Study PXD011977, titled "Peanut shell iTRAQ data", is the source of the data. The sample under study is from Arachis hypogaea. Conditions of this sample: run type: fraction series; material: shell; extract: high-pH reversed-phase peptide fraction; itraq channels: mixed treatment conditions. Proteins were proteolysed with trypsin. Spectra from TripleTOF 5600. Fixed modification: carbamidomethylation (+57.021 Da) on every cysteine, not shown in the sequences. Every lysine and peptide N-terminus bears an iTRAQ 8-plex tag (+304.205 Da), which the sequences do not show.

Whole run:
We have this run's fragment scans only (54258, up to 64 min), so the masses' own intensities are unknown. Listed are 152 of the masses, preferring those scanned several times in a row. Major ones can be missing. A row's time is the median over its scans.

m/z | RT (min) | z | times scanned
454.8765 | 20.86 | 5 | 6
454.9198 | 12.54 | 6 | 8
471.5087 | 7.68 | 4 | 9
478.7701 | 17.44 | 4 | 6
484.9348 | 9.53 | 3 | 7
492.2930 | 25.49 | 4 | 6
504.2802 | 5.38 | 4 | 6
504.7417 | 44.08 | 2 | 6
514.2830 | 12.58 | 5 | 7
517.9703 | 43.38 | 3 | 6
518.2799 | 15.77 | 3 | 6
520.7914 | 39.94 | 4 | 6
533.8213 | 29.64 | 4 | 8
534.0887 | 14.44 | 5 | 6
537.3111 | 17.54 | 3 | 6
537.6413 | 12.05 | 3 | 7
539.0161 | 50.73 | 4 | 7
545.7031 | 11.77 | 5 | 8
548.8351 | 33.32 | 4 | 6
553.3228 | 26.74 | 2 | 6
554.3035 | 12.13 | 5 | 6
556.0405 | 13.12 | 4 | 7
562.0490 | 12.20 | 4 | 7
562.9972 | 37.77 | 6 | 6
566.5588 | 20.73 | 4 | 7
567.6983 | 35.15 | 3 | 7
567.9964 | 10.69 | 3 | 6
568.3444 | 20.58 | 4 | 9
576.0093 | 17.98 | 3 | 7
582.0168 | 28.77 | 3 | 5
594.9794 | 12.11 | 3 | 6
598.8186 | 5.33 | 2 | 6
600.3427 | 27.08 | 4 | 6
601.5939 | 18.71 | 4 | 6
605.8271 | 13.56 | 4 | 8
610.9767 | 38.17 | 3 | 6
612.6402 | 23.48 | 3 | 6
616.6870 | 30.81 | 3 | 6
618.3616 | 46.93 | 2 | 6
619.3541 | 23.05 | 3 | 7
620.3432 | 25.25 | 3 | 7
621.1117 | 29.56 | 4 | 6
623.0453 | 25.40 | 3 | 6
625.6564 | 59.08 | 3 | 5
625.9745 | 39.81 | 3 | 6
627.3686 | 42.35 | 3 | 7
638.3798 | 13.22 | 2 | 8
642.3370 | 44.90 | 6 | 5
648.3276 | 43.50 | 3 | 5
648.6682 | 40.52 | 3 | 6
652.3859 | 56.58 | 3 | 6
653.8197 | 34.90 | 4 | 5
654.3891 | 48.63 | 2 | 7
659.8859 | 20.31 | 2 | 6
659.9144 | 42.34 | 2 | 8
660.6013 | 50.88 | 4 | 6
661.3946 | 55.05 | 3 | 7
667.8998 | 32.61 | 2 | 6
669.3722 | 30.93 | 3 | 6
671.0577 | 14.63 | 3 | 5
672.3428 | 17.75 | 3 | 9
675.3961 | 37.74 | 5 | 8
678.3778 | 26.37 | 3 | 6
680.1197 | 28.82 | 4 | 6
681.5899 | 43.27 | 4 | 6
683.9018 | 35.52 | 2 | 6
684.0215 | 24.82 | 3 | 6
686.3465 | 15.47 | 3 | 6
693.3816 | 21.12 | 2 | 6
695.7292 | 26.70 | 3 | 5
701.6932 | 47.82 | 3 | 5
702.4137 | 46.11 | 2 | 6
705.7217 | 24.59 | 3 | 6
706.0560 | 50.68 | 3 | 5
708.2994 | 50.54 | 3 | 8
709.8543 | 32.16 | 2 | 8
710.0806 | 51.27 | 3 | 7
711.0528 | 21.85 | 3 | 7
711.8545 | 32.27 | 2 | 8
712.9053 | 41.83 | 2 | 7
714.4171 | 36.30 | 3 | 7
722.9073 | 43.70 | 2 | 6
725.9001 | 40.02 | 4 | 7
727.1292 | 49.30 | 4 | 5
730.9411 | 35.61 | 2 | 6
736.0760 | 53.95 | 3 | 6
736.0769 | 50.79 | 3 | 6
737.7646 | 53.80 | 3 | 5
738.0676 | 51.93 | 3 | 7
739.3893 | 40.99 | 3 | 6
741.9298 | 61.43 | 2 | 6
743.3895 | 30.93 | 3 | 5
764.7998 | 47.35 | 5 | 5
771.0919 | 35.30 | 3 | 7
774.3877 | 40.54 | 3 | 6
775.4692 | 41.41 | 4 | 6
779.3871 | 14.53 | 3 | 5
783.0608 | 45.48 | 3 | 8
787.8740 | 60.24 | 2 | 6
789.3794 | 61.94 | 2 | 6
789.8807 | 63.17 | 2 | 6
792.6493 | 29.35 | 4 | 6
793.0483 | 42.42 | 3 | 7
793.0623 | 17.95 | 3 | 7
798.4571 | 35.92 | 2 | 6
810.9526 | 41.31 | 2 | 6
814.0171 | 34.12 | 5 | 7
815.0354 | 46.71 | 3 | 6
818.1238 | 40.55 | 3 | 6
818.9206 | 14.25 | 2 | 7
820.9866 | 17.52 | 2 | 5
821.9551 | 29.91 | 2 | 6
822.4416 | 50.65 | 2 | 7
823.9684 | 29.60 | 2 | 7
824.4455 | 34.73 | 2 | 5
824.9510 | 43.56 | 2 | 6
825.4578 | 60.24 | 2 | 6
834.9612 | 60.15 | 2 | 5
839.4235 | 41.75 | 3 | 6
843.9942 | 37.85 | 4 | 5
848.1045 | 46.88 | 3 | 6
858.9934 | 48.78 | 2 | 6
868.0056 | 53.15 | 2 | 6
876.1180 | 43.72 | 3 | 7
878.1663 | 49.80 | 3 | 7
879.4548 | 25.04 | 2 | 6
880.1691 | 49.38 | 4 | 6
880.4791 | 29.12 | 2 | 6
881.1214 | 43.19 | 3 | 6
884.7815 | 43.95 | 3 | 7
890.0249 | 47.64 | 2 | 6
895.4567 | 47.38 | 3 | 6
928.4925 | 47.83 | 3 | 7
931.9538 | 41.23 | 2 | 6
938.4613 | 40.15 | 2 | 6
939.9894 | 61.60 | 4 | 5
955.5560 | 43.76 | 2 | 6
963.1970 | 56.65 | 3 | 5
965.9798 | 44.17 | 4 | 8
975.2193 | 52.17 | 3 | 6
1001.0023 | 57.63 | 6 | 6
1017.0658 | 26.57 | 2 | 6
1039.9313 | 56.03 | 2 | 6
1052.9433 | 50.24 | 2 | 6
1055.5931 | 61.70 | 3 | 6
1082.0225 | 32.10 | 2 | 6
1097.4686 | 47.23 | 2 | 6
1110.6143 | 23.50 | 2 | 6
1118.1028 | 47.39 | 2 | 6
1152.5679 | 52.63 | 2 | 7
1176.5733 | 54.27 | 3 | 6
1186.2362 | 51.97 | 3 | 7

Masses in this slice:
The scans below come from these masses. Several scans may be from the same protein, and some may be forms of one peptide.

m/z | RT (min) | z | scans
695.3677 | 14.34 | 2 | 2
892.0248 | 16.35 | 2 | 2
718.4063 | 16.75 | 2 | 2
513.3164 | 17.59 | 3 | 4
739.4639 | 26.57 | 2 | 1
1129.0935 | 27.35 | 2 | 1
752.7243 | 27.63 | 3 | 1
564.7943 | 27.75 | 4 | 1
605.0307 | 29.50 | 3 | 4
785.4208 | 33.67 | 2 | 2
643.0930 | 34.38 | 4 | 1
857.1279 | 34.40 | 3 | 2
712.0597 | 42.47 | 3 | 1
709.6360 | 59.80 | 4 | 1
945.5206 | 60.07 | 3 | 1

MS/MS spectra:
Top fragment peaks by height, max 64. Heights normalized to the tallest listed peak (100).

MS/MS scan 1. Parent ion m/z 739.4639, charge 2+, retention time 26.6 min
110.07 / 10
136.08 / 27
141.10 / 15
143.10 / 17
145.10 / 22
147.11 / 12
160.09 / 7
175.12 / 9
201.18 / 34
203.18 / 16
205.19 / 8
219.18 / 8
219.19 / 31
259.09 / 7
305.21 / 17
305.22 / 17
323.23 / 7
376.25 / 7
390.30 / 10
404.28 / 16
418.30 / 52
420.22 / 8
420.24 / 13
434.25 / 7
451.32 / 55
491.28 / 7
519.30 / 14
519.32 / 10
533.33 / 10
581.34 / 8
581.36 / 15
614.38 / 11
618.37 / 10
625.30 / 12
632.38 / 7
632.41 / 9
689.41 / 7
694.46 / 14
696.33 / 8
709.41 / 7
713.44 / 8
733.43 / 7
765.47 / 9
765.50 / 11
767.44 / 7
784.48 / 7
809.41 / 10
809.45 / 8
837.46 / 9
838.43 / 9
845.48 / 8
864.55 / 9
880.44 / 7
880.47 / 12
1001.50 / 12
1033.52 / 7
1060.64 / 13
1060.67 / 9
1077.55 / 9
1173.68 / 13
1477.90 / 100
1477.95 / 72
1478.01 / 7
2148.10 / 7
Top candidate: IYLAVYK
Probability correct: 99%
From: Uncharacterized protein (Ahy_A10g046936, A0A445B100)
Peak annotations: immonium Y 136.08; a1 390.30; b1 418.30; y1 451.32; b2 581.36; y2 614.38; b3 694.46; y3 713.44; y4 784.48; b5 864.55; y6 1060.64

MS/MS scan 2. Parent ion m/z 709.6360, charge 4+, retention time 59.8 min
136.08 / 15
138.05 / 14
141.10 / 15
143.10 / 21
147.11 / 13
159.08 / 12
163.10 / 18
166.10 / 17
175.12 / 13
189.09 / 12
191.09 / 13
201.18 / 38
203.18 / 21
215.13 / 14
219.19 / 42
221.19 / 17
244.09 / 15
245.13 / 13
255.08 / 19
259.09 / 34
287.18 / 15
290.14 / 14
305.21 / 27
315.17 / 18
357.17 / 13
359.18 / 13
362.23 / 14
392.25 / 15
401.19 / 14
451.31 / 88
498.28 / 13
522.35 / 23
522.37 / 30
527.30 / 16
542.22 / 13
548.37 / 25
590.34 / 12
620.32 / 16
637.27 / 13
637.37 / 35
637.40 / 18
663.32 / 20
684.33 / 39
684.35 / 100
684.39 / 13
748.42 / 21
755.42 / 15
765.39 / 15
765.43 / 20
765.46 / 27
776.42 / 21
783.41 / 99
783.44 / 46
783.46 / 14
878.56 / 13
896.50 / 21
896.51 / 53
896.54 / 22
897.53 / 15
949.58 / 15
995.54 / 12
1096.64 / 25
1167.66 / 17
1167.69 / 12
Top candidate: SYEVLVTDAAN[+0.9840]SLAFALQDAK
Probability correct: 55%
Lower-ranked matches: SYEVLVTDAANSLAFALQDAK isolated at M+1 35%
From: DUF1995 domain-containing protein (Ahy_B09g094620, A0A444XBZ5)
Peak annotations for the leading candidate: immonium Y 136.08; internal-LQD 357.17; b1 392.25; y1 451.31; y2 522.35; a2 527.30; y3 637.37; b3 684.35; y10++ 684.39; y4-NH3 748.42; b4-H2O 765.39; y4 765.43; b4 783.41; b5 896.50; y6 949.58; b7 1096.64; y8 1167.66

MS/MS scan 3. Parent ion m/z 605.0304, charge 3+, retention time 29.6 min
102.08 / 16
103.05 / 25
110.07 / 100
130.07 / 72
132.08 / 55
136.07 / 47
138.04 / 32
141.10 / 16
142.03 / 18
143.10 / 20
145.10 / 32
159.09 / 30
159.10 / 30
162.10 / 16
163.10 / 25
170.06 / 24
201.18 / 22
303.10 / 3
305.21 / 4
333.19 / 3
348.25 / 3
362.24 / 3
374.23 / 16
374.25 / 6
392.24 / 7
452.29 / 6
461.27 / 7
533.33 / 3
Top candidate: unassigned

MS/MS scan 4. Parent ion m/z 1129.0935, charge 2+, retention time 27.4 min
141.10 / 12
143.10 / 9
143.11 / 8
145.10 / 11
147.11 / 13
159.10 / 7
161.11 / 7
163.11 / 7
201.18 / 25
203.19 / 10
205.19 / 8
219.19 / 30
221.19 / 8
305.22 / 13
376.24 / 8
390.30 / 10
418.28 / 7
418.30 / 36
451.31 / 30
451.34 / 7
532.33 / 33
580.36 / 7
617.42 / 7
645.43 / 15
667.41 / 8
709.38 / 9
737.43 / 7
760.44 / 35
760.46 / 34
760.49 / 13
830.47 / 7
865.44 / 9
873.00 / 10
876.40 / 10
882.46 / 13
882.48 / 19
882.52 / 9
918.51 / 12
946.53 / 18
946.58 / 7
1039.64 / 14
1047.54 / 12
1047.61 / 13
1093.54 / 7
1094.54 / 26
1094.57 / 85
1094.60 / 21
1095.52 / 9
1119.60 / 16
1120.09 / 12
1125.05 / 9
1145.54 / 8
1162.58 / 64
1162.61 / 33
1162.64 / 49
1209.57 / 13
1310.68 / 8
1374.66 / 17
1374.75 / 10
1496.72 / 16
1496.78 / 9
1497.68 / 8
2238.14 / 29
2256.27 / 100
Top candidate: LNLDWTDPDQSSEK isolated at M+1
Probability correct: 99%
From: Uncharacterized protein (Ahy_A10g046936, A0A445B100)
Peak annotations: cleaved tag 305.22; a1 390.30; b1 418.30; y1 451.31; b2 532.33; y2 580.36; a3 617.42; b3 645.43; b4 760.46; y5 882.48; b5 946.53; y7 1094.57; p-NH3++ 1120.09; b7 1162.61; y8 1209.57; b9 1374.66; y10 1496.72

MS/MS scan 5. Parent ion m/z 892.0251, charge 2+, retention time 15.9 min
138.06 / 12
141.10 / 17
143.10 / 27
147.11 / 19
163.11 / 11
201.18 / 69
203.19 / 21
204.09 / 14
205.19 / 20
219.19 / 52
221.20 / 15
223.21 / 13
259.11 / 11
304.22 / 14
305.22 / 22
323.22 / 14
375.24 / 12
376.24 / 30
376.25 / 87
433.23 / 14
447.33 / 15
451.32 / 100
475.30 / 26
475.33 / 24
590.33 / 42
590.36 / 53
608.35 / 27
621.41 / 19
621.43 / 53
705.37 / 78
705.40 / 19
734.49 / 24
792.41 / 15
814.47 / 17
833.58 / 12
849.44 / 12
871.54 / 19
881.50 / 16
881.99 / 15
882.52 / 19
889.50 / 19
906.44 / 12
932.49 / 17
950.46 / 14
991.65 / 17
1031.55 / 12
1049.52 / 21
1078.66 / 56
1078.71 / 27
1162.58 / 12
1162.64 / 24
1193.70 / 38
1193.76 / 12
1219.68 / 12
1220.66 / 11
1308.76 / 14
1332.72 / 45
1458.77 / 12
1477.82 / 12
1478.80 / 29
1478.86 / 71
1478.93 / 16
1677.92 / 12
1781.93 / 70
Top candidate: AVDN[+0.9840]SGTVIGIK
Probability correct: 99%
From: Proteasome subunit alpha type (Ahy_A10g047187, A0A445B1X8)
Peak annotations: b1 376.25; a2 447.33; y1 451.32; y3 621.43; b4 705.37; b5 792.41; y5 833.58; b6 849.44; b7 950.46; y7 991.65; b8-H2O 1031.55; y8 1078.66; b9 1162.64; y9 1193.70; b11 1332.72

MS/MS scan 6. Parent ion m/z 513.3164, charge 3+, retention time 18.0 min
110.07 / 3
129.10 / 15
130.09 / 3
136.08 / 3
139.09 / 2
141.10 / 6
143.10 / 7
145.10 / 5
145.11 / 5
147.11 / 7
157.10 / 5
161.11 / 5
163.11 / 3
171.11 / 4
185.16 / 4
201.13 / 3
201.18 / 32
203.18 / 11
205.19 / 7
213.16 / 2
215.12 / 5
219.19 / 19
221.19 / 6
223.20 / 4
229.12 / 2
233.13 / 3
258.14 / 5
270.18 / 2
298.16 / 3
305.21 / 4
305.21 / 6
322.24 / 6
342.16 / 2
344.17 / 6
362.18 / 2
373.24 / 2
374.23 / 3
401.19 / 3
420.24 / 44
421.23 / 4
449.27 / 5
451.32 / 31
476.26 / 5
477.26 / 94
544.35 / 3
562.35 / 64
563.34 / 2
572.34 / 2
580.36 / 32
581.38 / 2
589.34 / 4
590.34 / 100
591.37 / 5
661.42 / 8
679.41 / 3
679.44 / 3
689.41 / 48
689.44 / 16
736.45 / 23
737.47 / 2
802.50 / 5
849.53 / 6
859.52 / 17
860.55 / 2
Top candidate: DGIVLGVEK
Probability correct: 99%
From: Proteasome subunit alpha type (Ahy_A10g047187, A0A445B1X8)
Peak annotations: internal-GV-CO 129.10; internal-GV 157.10; internal-GI 171.11; internal-IV-CO 185.16; internal-VE-CO 201.13; internal-IV 213.16; internal-VE 229.12; internal-GIV 270.18; cleaved tag 305.21; b1 420.24; a2 449.27; y1 451.32; b2 477.26; a3 562.35; y2-NH3 563.34; b3-H2O 572.34; y2 580.36; b3 590.34; y3-H2O 661.42; b4 689.41; y4 736.45; b5 802.50; y5 849.53; b6 859.52

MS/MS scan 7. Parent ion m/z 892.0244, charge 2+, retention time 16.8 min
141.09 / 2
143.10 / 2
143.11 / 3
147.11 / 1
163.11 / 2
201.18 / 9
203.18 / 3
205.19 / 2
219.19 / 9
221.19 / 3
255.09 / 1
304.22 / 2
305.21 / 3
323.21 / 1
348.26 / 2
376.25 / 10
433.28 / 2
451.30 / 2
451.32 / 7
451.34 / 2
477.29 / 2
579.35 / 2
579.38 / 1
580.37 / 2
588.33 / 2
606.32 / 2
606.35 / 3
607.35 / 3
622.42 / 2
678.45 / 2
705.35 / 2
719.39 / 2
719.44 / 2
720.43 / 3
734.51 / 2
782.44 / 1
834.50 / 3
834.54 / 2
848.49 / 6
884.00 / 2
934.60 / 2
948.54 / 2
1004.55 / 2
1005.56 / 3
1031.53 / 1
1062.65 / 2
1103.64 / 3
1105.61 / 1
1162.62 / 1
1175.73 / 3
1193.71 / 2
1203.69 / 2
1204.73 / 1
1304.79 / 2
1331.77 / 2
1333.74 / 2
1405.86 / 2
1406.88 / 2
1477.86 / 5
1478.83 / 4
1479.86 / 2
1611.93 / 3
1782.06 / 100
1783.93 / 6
The same precursor as scan 5. The peaks in common include that scan's b1, b9, y1 and y9.
Top candidate: AVDN[+0.9840]SGTVIGIK
Probability correct: 50%
Lower-ranked matches: none of these 50%
From: Proteasome subunit alpha type (Ahy_A10g047187, A0A445B1X8), if the peptide is right
Peak annotations: cleaved tag 305.21; a1 348.26; b1 376.25; y1 451.32; y4 734.51; b8-H2O 1031.53; b9 1162.62; y9 1193.71

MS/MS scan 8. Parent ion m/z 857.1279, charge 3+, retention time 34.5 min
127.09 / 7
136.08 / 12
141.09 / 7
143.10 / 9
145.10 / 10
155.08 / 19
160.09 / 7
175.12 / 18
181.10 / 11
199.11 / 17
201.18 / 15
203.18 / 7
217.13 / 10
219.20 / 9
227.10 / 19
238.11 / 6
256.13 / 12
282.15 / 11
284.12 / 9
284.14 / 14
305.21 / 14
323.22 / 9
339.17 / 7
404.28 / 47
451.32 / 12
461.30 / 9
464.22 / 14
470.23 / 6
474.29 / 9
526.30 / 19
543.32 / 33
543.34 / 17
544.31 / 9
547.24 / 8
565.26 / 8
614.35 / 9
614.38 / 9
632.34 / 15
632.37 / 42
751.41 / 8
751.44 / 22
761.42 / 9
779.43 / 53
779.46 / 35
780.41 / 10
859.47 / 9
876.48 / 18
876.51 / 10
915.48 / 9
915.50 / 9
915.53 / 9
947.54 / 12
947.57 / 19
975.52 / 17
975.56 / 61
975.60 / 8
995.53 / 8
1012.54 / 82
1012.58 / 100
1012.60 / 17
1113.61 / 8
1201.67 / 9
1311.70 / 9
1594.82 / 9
Top candidate: VGGNFPVPEGPTTPGPFAPGLTR
Probability correct: 99%
From: Uncharacterized protein (Ahy_A10g046991, A0A445B187)
Peak annotations: internal-GP-CO 127.09; internal-GP 155.08; y1 175.12; internal-PT-H2O 181.10; internal-PT 199.11; internal-PE 227.10; internal-GPT 256.13; b1 404.28; b2 461.30; y5-NH3 526.30; y5 543.32; y6 614.35; b4 632.37; a5 751.44; y7 761.42; b5 779.43; b6-NH3 859.47; b6 876.48; y9 915.50; a7 947.57; b7 975.56; y10-NH3 995.53; y10 1012.54; y11 1113.61; b9 1201.67; y13 1311.70; y16 1594.82

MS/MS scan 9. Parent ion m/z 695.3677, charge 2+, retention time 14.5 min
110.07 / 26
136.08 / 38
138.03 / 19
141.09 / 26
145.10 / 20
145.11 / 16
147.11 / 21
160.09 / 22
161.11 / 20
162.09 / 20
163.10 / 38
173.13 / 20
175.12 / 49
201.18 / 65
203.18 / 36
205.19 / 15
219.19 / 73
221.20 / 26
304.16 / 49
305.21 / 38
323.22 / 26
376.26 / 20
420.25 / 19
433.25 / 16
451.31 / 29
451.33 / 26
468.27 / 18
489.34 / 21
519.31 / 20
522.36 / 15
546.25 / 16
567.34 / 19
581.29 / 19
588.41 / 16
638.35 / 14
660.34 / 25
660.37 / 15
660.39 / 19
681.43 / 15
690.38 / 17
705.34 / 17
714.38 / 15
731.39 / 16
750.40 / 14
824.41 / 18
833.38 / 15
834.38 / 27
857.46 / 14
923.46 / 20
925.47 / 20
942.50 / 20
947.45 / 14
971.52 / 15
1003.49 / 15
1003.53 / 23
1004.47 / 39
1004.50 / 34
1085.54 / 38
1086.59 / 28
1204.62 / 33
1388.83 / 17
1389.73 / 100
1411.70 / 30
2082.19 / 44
Top candidate: YVLYQDER
Probability correct: 90%
From: Uncharacterized protein (Ahy_A10g046936, A0A445B100)
Peak annotations: immonium Y 136.08; y1 175.12; y2 304.16; cleaved tag 305.21; b1 468.27; b2 567.34; p 1389.73

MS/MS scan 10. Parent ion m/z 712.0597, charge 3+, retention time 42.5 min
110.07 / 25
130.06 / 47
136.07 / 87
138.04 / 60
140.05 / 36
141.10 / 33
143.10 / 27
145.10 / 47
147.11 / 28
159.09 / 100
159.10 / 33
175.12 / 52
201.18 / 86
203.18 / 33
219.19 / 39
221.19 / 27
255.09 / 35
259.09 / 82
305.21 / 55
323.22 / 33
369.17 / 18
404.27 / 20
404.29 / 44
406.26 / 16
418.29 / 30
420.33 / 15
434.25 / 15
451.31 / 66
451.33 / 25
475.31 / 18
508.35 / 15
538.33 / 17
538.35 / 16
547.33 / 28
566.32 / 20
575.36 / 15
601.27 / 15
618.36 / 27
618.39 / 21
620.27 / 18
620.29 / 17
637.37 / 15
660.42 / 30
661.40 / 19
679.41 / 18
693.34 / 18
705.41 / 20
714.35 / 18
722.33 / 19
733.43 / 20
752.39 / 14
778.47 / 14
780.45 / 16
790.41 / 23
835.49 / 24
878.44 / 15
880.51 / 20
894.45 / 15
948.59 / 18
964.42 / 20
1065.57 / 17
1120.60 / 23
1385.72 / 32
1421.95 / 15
Top candidate: NFLVGLPAIN[+0.9840]GLSTEQR
Probability correct: 45%
Lower-ranked matches: none of these 55%
From: ABC transporter G family member (Ahy_B09g098722, A0A444XRX1), if the peptide is right
Peak annotations: y1 175.12; cleaved tag 305.21; a2 538.33; b2 566.32; y5 620.29; b3-H2O 661.40; b3 679.41; b4 778.47; y7 790.41; b5 835.49; b6 948.59

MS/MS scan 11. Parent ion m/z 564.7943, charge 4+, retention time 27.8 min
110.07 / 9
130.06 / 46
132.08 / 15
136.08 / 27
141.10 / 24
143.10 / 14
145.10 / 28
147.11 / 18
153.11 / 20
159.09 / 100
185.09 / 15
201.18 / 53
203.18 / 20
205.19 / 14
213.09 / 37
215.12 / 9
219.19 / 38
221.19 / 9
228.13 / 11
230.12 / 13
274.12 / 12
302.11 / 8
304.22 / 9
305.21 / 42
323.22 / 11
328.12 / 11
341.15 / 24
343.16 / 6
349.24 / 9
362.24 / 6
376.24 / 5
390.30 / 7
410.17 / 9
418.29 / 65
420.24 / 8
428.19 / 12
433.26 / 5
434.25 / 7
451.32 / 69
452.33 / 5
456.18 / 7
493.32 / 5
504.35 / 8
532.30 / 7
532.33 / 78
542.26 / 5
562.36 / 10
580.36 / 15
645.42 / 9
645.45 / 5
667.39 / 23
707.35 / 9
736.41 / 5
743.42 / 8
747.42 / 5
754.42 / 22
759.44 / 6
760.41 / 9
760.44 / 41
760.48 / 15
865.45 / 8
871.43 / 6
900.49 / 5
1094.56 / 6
Top candidate: LNLDWTDPDQSSEK
Probability correct: 99%
From: Uncharacterized protein (Ahy_A10g046936, A0A445B100)
Peak annotations: immonium W 159.09; internal-DP-CO 185.09; internal-DP 213.09; internal-NL 228.13; internal-DW-CO 274.12; internal-DW 302.11; cleaved tag 305.21; internal-NLD 343.16; a1 390.30; b1 418.29; y1 451.32; a2 504.35; b2 532.33; y2 580.36; b3 645.42; y3 667.39; y4-H2O 736.41; b4-NH3 743.42; y4 754.42; b4 760.44; y5-NH3 865.45; y7 1094.56

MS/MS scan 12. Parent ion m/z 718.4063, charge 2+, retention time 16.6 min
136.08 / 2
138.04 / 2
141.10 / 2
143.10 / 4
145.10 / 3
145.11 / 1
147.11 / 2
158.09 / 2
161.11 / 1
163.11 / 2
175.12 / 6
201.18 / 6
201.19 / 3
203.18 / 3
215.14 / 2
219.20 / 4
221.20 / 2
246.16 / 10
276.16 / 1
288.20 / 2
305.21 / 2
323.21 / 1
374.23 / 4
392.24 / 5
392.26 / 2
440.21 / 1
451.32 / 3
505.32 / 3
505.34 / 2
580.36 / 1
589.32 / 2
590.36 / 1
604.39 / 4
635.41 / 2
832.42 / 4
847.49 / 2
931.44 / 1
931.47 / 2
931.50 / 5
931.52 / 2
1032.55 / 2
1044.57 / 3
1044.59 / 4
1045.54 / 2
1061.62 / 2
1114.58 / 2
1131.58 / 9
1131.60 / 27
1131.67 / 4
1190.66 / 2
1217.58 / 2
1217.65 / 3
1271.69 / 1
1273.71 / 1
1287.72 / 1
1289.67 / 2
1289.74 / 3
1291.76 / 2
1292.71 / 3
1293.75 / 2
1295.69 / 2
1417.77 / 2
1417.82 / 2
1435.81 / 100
Top candidate: SIVNETLEAR
Probability correct: 99%
From: Uncharacterized protein (Ahy_A10g046936, A0A445B100)
Peak annotations: y1-NH3 158.09; y1 175.12; y2 246.16; b1 392.24; b2 505.32; y5 589.32; b3 604.39; y7 832.42; b5 847.49; y8 931.50; y9 1044.57; b7-NH3 1044.59; b7 1061.62; b8 1190.66; p 1435.81

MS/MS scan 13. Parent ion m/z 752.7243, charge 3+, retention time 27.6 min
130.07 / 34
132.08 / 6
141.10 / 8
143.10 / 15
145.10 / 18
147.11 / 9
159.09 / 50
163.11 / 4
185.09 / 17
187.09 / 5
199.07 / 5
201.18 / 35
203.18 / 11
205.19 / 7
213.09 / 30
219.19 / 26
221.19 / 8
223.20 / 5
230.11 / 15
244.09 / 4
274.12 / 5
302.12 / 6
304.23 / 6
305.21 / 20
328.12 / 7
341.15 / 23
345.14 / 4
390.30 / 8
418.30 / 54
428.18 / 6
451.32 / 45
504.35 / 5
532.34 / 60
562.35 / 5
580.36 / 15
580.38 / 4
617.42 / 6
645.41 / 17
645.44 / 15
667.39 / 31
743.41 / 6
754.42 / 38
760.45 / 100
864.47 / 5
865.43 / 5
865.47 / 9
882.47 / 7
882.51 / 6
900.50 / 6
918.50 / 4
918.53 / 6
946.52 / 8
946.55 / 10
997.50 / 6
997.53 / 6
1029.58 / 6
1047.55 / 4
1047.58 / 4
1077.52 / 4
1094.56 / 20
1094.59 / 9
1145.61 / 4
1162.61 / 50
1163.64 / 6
The same neutral mass as scan 11, at another charge and at about the same time. The peaks in common include that scan's b2, b3, b4, y1, y2, y3, y4 and y7.
Top candidate: LNLDWTDPDQSSEK
Probability correct: 99%
From: Uncharacterized protein (Ahy_A10g046936, A0A445B100)
Peak annotations: immonium W 159.09; internal-DP-CO 185.09; internal-DP 213.09; cleaved tag 305.21; internal-DPD 328.12; internal-PDQ 341.15; a1 390.30; b1 418.30; internal-PDQS 428.18; y1 451.32; a2 504.35; b2 532.34; y2-H2O 562.35; y2 580.36; a3 617.42; b3 645.41; y3 667.39; y4 754.42; b4 760.45; y5-H2O 864.47; y5-NH3 865.47; y5 882.47; a5 918.53; b5 946.52; y6 997.50; b6-H2O 1029.58; b6 1047.58; y7-NH3 1077.52; y7 1094.56; b7 1162.61

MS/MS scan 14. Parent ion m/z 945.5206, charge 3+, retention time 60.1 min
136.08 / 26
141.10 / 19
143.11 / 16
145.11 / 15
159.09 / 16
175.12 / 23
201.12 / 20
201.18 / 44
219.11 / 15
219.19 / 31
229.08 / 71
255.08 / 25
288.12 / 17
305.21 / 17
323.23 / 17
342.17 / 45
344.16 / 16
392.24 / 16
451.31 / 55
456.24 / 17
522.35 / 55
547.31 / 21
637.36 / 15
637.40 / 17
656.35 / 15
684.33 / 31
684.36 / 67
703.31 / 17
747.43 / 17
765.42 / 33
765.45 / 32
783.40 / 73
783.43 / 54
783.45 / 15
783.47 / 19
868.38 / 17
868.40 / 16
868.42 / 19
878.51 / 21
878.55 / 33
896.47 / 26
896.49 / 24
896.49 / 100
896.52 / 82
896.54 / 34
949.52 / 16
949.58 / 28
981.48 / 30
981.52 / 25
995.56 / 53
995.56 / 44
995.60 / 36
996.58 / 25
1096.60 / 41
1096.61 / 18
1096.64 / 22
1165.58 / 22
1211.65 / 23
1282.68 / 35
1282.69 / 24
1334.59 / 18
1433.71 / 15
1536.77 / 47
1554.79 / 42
Top candidate: SYEVLVTDAANSLAFALQDAK
Probability correct: 99%
From: DUF1995 domain-containing protein (Ahy_B09g094620, A0A444XBZ5)
Peak annotations: immonium Y 136.08; cleaved tag 305.21; internal-AANS 344.16; b1 392.24; y1 451.31; y2 522.35; a3 656.35; b3 684.36; y4-H2O 747.43; b4-H2O 765.42; y4 765.45; b4 783.43; y5 878.51; b5 896.49; y6 949.58; b6 995.56; b7 1096.61; y7 1096.64; b8 1211.65; b9 1282.68; b12-H2O 1536.77; b12 1554.79

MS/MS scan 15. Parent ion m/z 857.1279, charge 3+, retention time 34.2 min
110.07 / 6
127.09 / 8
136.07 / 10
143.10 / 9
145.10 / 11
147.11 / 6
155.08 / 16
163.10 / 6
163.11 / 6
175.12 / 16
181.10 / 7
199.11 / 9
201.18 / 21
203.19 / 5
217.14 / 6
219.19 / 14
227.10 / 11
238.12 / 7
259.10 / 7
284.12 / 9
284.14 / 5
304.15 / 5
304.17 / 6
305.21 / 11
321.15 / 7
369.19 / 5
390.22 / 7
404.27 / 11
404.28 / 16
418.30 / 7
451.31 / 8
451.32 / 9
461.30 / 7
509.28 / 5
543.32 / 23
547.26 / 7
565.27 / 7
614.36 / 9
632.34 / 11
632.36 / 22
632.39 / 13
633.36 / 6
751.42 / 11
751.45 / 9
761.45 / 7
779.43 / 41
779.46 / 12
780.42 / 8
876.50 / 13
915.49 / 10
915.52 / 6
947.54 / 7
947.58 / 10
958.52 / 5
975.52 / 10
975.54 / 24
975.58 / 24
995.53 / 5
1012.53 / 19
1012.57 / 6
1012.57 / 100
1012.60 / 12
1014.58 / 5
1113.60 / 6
Same precursor as scan 8 and at about the same time. Shared peaks include that scan's b6, b7, y1, y5, y6, y9, y10 and y11.
Top candidate: VGGNFPVPEGPTTPGPFAPGLTR
Probability correct: 99%
From: Uncharacterized protein (Ahy_A10g046991, A0A445B187)
Peak annotations: y1 175.12; internal-PEG 284.12; cleaved tag 305.21; b1 404.28; b2 461.30; y5 543.32; y6 614.36; b4 632.36; b5 779.43; b6 876.50; y9 915.52; b7-NH3 958.52; b7 975.54; y10-NH3 995.53; y10 1012.57; y11 1113.60

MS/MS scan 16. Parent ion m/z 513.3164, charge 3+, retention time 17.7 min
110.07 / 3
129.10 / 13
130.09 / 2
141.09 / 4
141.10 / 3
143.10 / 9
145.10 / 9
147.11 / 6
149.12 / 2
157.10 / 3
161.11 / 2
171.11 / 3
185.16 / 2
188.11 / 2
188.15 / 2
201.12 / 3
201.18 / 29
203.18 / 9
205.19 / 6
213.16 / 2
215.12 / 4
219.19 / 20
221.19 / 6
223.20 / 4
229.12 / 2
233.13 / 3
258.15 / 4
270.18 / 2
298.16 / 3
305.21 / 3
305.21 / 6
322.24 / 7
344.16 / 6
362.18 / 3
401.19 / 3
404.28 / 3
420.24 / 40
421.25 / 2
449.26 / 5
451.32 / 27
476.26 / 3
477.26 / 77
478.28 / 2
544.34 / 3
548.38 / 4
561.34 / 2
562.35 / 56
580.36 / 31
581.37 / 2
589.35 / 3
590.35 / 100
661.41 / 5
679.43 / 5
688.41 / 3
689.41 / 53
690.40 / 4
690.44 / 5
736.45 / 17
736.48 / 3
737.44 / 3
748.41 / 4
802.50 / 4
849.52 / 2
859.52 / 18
The same precursor as scan 6 and at about the same time. The peaks in common include that scan's b2, b3, b4, b5, b6, y1, y2 and y4.
Top candidate: DGIVLGVEK
Probability correct: 99%
From: Proteasome subunit alpha type (Ahy_A10g047187, A0A445B1X8)
Peak annotations: internal-GV-CO 129.10; internal-GV 157.10; internal-GI 171.11; internal-VE-CO 201.12; internal-IV 213.16; internal-VE 229.12; internal-GIV 270.18; b1 420.24; a2 449.26; y1 451.32; b2 477.26; a3 562.35; y2 580.36; b3 590.35; y3-H2O 661.41; y3 679.43; b4 689.41; y4 736.45; b5 802.50; b6 859.52

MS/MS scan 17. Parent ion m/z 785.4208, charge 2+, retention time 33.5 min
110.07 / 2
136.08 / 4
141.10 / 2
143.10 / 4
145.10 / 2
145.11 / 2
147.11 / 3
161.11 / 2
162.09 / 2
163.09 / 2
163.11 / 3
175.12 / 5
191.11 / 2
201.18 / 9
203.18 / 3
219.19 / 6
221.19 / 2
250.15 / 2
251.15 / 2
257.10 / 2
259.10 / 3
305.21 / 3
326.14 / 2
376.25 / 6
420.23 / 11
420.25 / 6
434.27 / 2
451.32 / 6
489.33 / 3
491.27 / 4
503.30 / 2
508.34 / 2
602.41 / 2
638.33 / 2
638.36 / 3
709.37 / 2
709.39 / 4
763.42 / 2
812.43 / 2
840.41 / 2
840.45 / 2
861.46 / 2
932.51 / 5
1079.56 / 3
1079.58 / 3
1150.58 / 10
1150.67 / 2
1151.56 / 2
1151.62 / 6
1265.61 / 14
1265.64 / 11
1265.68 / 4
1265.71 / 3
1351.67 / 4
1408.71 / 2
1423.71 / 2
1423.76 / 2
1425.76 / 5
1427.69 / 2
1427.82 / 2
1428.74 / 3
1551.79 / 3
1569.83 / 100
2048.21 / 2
Top candidate: DAFAMINNTLR
Probability correct: 99%
From: CRAL-TRIO domain-containing protein (Ahy_B03g067310, A0A445A6E5)
Peak annotations: y1 175.12; cleaved tag 305.21; b1 420.23; b2 491.27; b4 709.39; a5 812.43; b5 840.41; y7 861.46; y8 932.51; y9 1079.56; y10 1150.58; b9-NH3 1265.61; p 1569.83

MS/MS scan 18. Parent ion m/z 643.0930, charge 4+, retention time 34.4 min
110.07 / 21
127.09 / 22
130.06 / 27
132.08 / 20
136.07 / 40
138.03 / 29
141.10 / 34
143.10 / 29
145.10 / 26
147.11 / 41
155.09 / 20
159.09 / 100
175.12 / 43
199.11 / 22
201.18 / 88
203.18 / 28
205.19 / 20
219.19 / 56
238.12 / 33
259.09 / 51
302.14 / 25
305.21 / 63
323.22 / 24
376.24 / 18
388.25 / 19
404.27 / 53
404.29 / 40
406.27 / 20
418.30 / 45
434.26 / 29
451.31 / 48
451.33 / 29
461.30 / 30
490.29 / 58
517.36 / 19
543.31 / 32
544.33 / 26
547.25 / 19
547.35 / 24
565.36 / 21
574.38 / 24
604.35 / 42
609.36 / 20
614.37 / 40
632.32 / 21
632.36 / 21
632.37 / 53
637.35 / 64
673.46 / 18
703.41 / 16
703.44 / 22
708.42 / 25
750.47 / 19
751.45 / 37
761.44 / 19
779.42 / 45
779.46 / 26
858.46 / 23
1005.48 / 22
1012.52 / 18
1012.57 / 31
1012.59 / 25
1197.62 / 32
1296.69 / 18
Same neutral mass as scan 8, at another charge and at about the same time. Recurring here: that scan's b1, b2, b4, b5 and y1.
Top candidate: VGGNFPVPEGPTTPGPFAPGLTR
Probability correct: 90%
From: Uncharacterized protein (Ahy_A10g046991, A0A445B187)
Peak annotations: y1 175.12; b1 404.29; b2 461.30; y6 614.37; b4 632.37; a5 751.45; y7 761.44; b5 779.42; b6-H2O 858.46; y10 1012.57; y12-NH3 1197.62

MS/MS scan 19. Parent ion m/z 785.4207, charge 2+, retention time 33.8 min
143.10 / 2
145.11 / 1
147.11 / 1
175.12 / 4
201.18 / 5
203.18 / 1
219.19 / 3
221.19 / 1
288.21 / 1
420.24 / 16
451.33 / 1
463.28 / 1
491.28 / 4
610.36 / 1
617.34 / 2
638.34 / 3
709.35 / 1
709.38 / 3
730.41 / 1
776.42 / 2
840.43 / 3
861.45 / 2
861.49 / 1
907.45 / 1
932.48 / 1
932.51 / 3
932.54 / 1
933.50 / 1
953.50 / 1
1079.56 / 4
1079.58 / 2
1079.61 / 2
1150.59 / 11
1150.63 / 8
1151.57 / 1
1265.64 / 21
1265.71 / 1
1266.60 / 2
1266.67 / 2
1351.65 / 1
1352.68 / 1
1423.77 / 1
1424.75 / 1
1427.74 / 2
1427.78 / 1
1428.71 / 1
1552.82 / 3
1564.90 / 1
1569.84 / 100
The same precursor as scan 17 and at about the same time. The peaks in common include that scan's b2, b4, b5, y1, y7, y8, y9 and y10.
Top candidate: DAFAMINNTLR
Probability correct: 99%
From: CRAL-TRIO domain-containing protein (Ahy_B03g067310, A0A445A6E5)
Peak annotations: y1 175.12; y2 288.21; b1 420.24; a2 463.28; b2 491.28; a3 610.36; y5 617.34; b3 638.34; b4 709.38; y6 730.41; p-H2O++ 776.42; b5 840.43; y7 861.45; y8 932.51; b6 953.50; y9 1079.56; y10 1150.59; p 1569.84

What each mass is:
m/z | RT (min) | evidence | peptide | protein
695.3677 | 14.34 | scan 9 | YVLYQDER | Uncharacterized protein (A0A445B100)
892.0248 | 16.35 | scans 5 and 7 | AVDN[+0.9840]SGTVIGIK | Proteasome subunit alpha type (A0A445B1X8)
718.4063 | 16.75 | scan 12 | SIVNETLEAR | Uncharacterized protein (A0A445B100)
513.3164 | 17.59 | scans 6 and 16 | DGIVLGVEK | Proteasome subunit alpha type (A0A445B1X8)
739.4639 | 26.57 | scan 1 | IYLAVYK | Uncharacterized protein (A0A445B100)
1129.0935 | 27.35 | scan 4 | LNLDWTDPDQSSEK isolated at M+1 | Uncharacterized protein (A0A445B100)
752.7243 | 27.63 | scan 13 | LNLDWTDPDQSSEK | Uncharacterized protein (A0A445B100)
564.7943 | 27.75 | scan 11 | LNLDWTDPDQSSEK | Uncharacterized protein (A0A445B100)
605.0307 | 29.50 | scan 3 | no label | -
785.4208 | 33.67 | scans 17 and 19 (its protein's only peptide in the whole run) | DAFAMINNTLR | CRAL-TRIO domain-containing protein (A0A445A6E5) (rests on one peptide)
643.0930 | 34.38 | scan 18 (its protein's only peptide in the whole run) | VGGNFPVPEGPTTPGPFAPGLTR | Uncharacterized protein (A0A445B187) (rests on one peptide)
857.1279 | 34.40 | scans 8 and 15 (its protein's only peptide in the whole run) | VGGNFPVPEGPTTPGPFAPGLTR | Uncharacterized protein (A0A445B187) (rests on one peptide)
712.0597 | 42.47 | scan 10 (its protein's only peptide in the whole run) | NFLVGLPAIN[+0.9840]GLSTEQR (only a guess) | ABC transporter G family member (A0A444XRX1), if the peptide is right (rests on one peptide)
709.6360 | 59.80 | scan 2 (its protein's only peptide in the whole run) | SYEVLVTDAAN[+0.9840]SLAFALQDAK (uncertain) | DUF1995 domain-containing protein (A0A444XBZ5) (rests on one peptide)
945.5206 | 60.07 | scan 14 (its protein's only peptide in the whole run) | SYEVLVTDAANSLAFALQDAK | DUF1995 domain-containing protein (A0A444XBZ5) (rests on one peptide)

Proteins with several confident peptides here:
- Scans 1, 4, 9, 11, 12 and 13: 4 peptides of Uncharacterized protein (Ahy_A10g046936, A0A445B100). These scans cover residues 161-167, 204-217, 249-258 and 295-302 of its 373 residues.
- Scans 5, 6 and 16: 2 peptides of Proteasome subunit alpha type (Ahy_A10g047187, A0A445B1X8). These scans cover residues 30-41 and 44-52 of its 287 residues. Scan 7 may belong here too.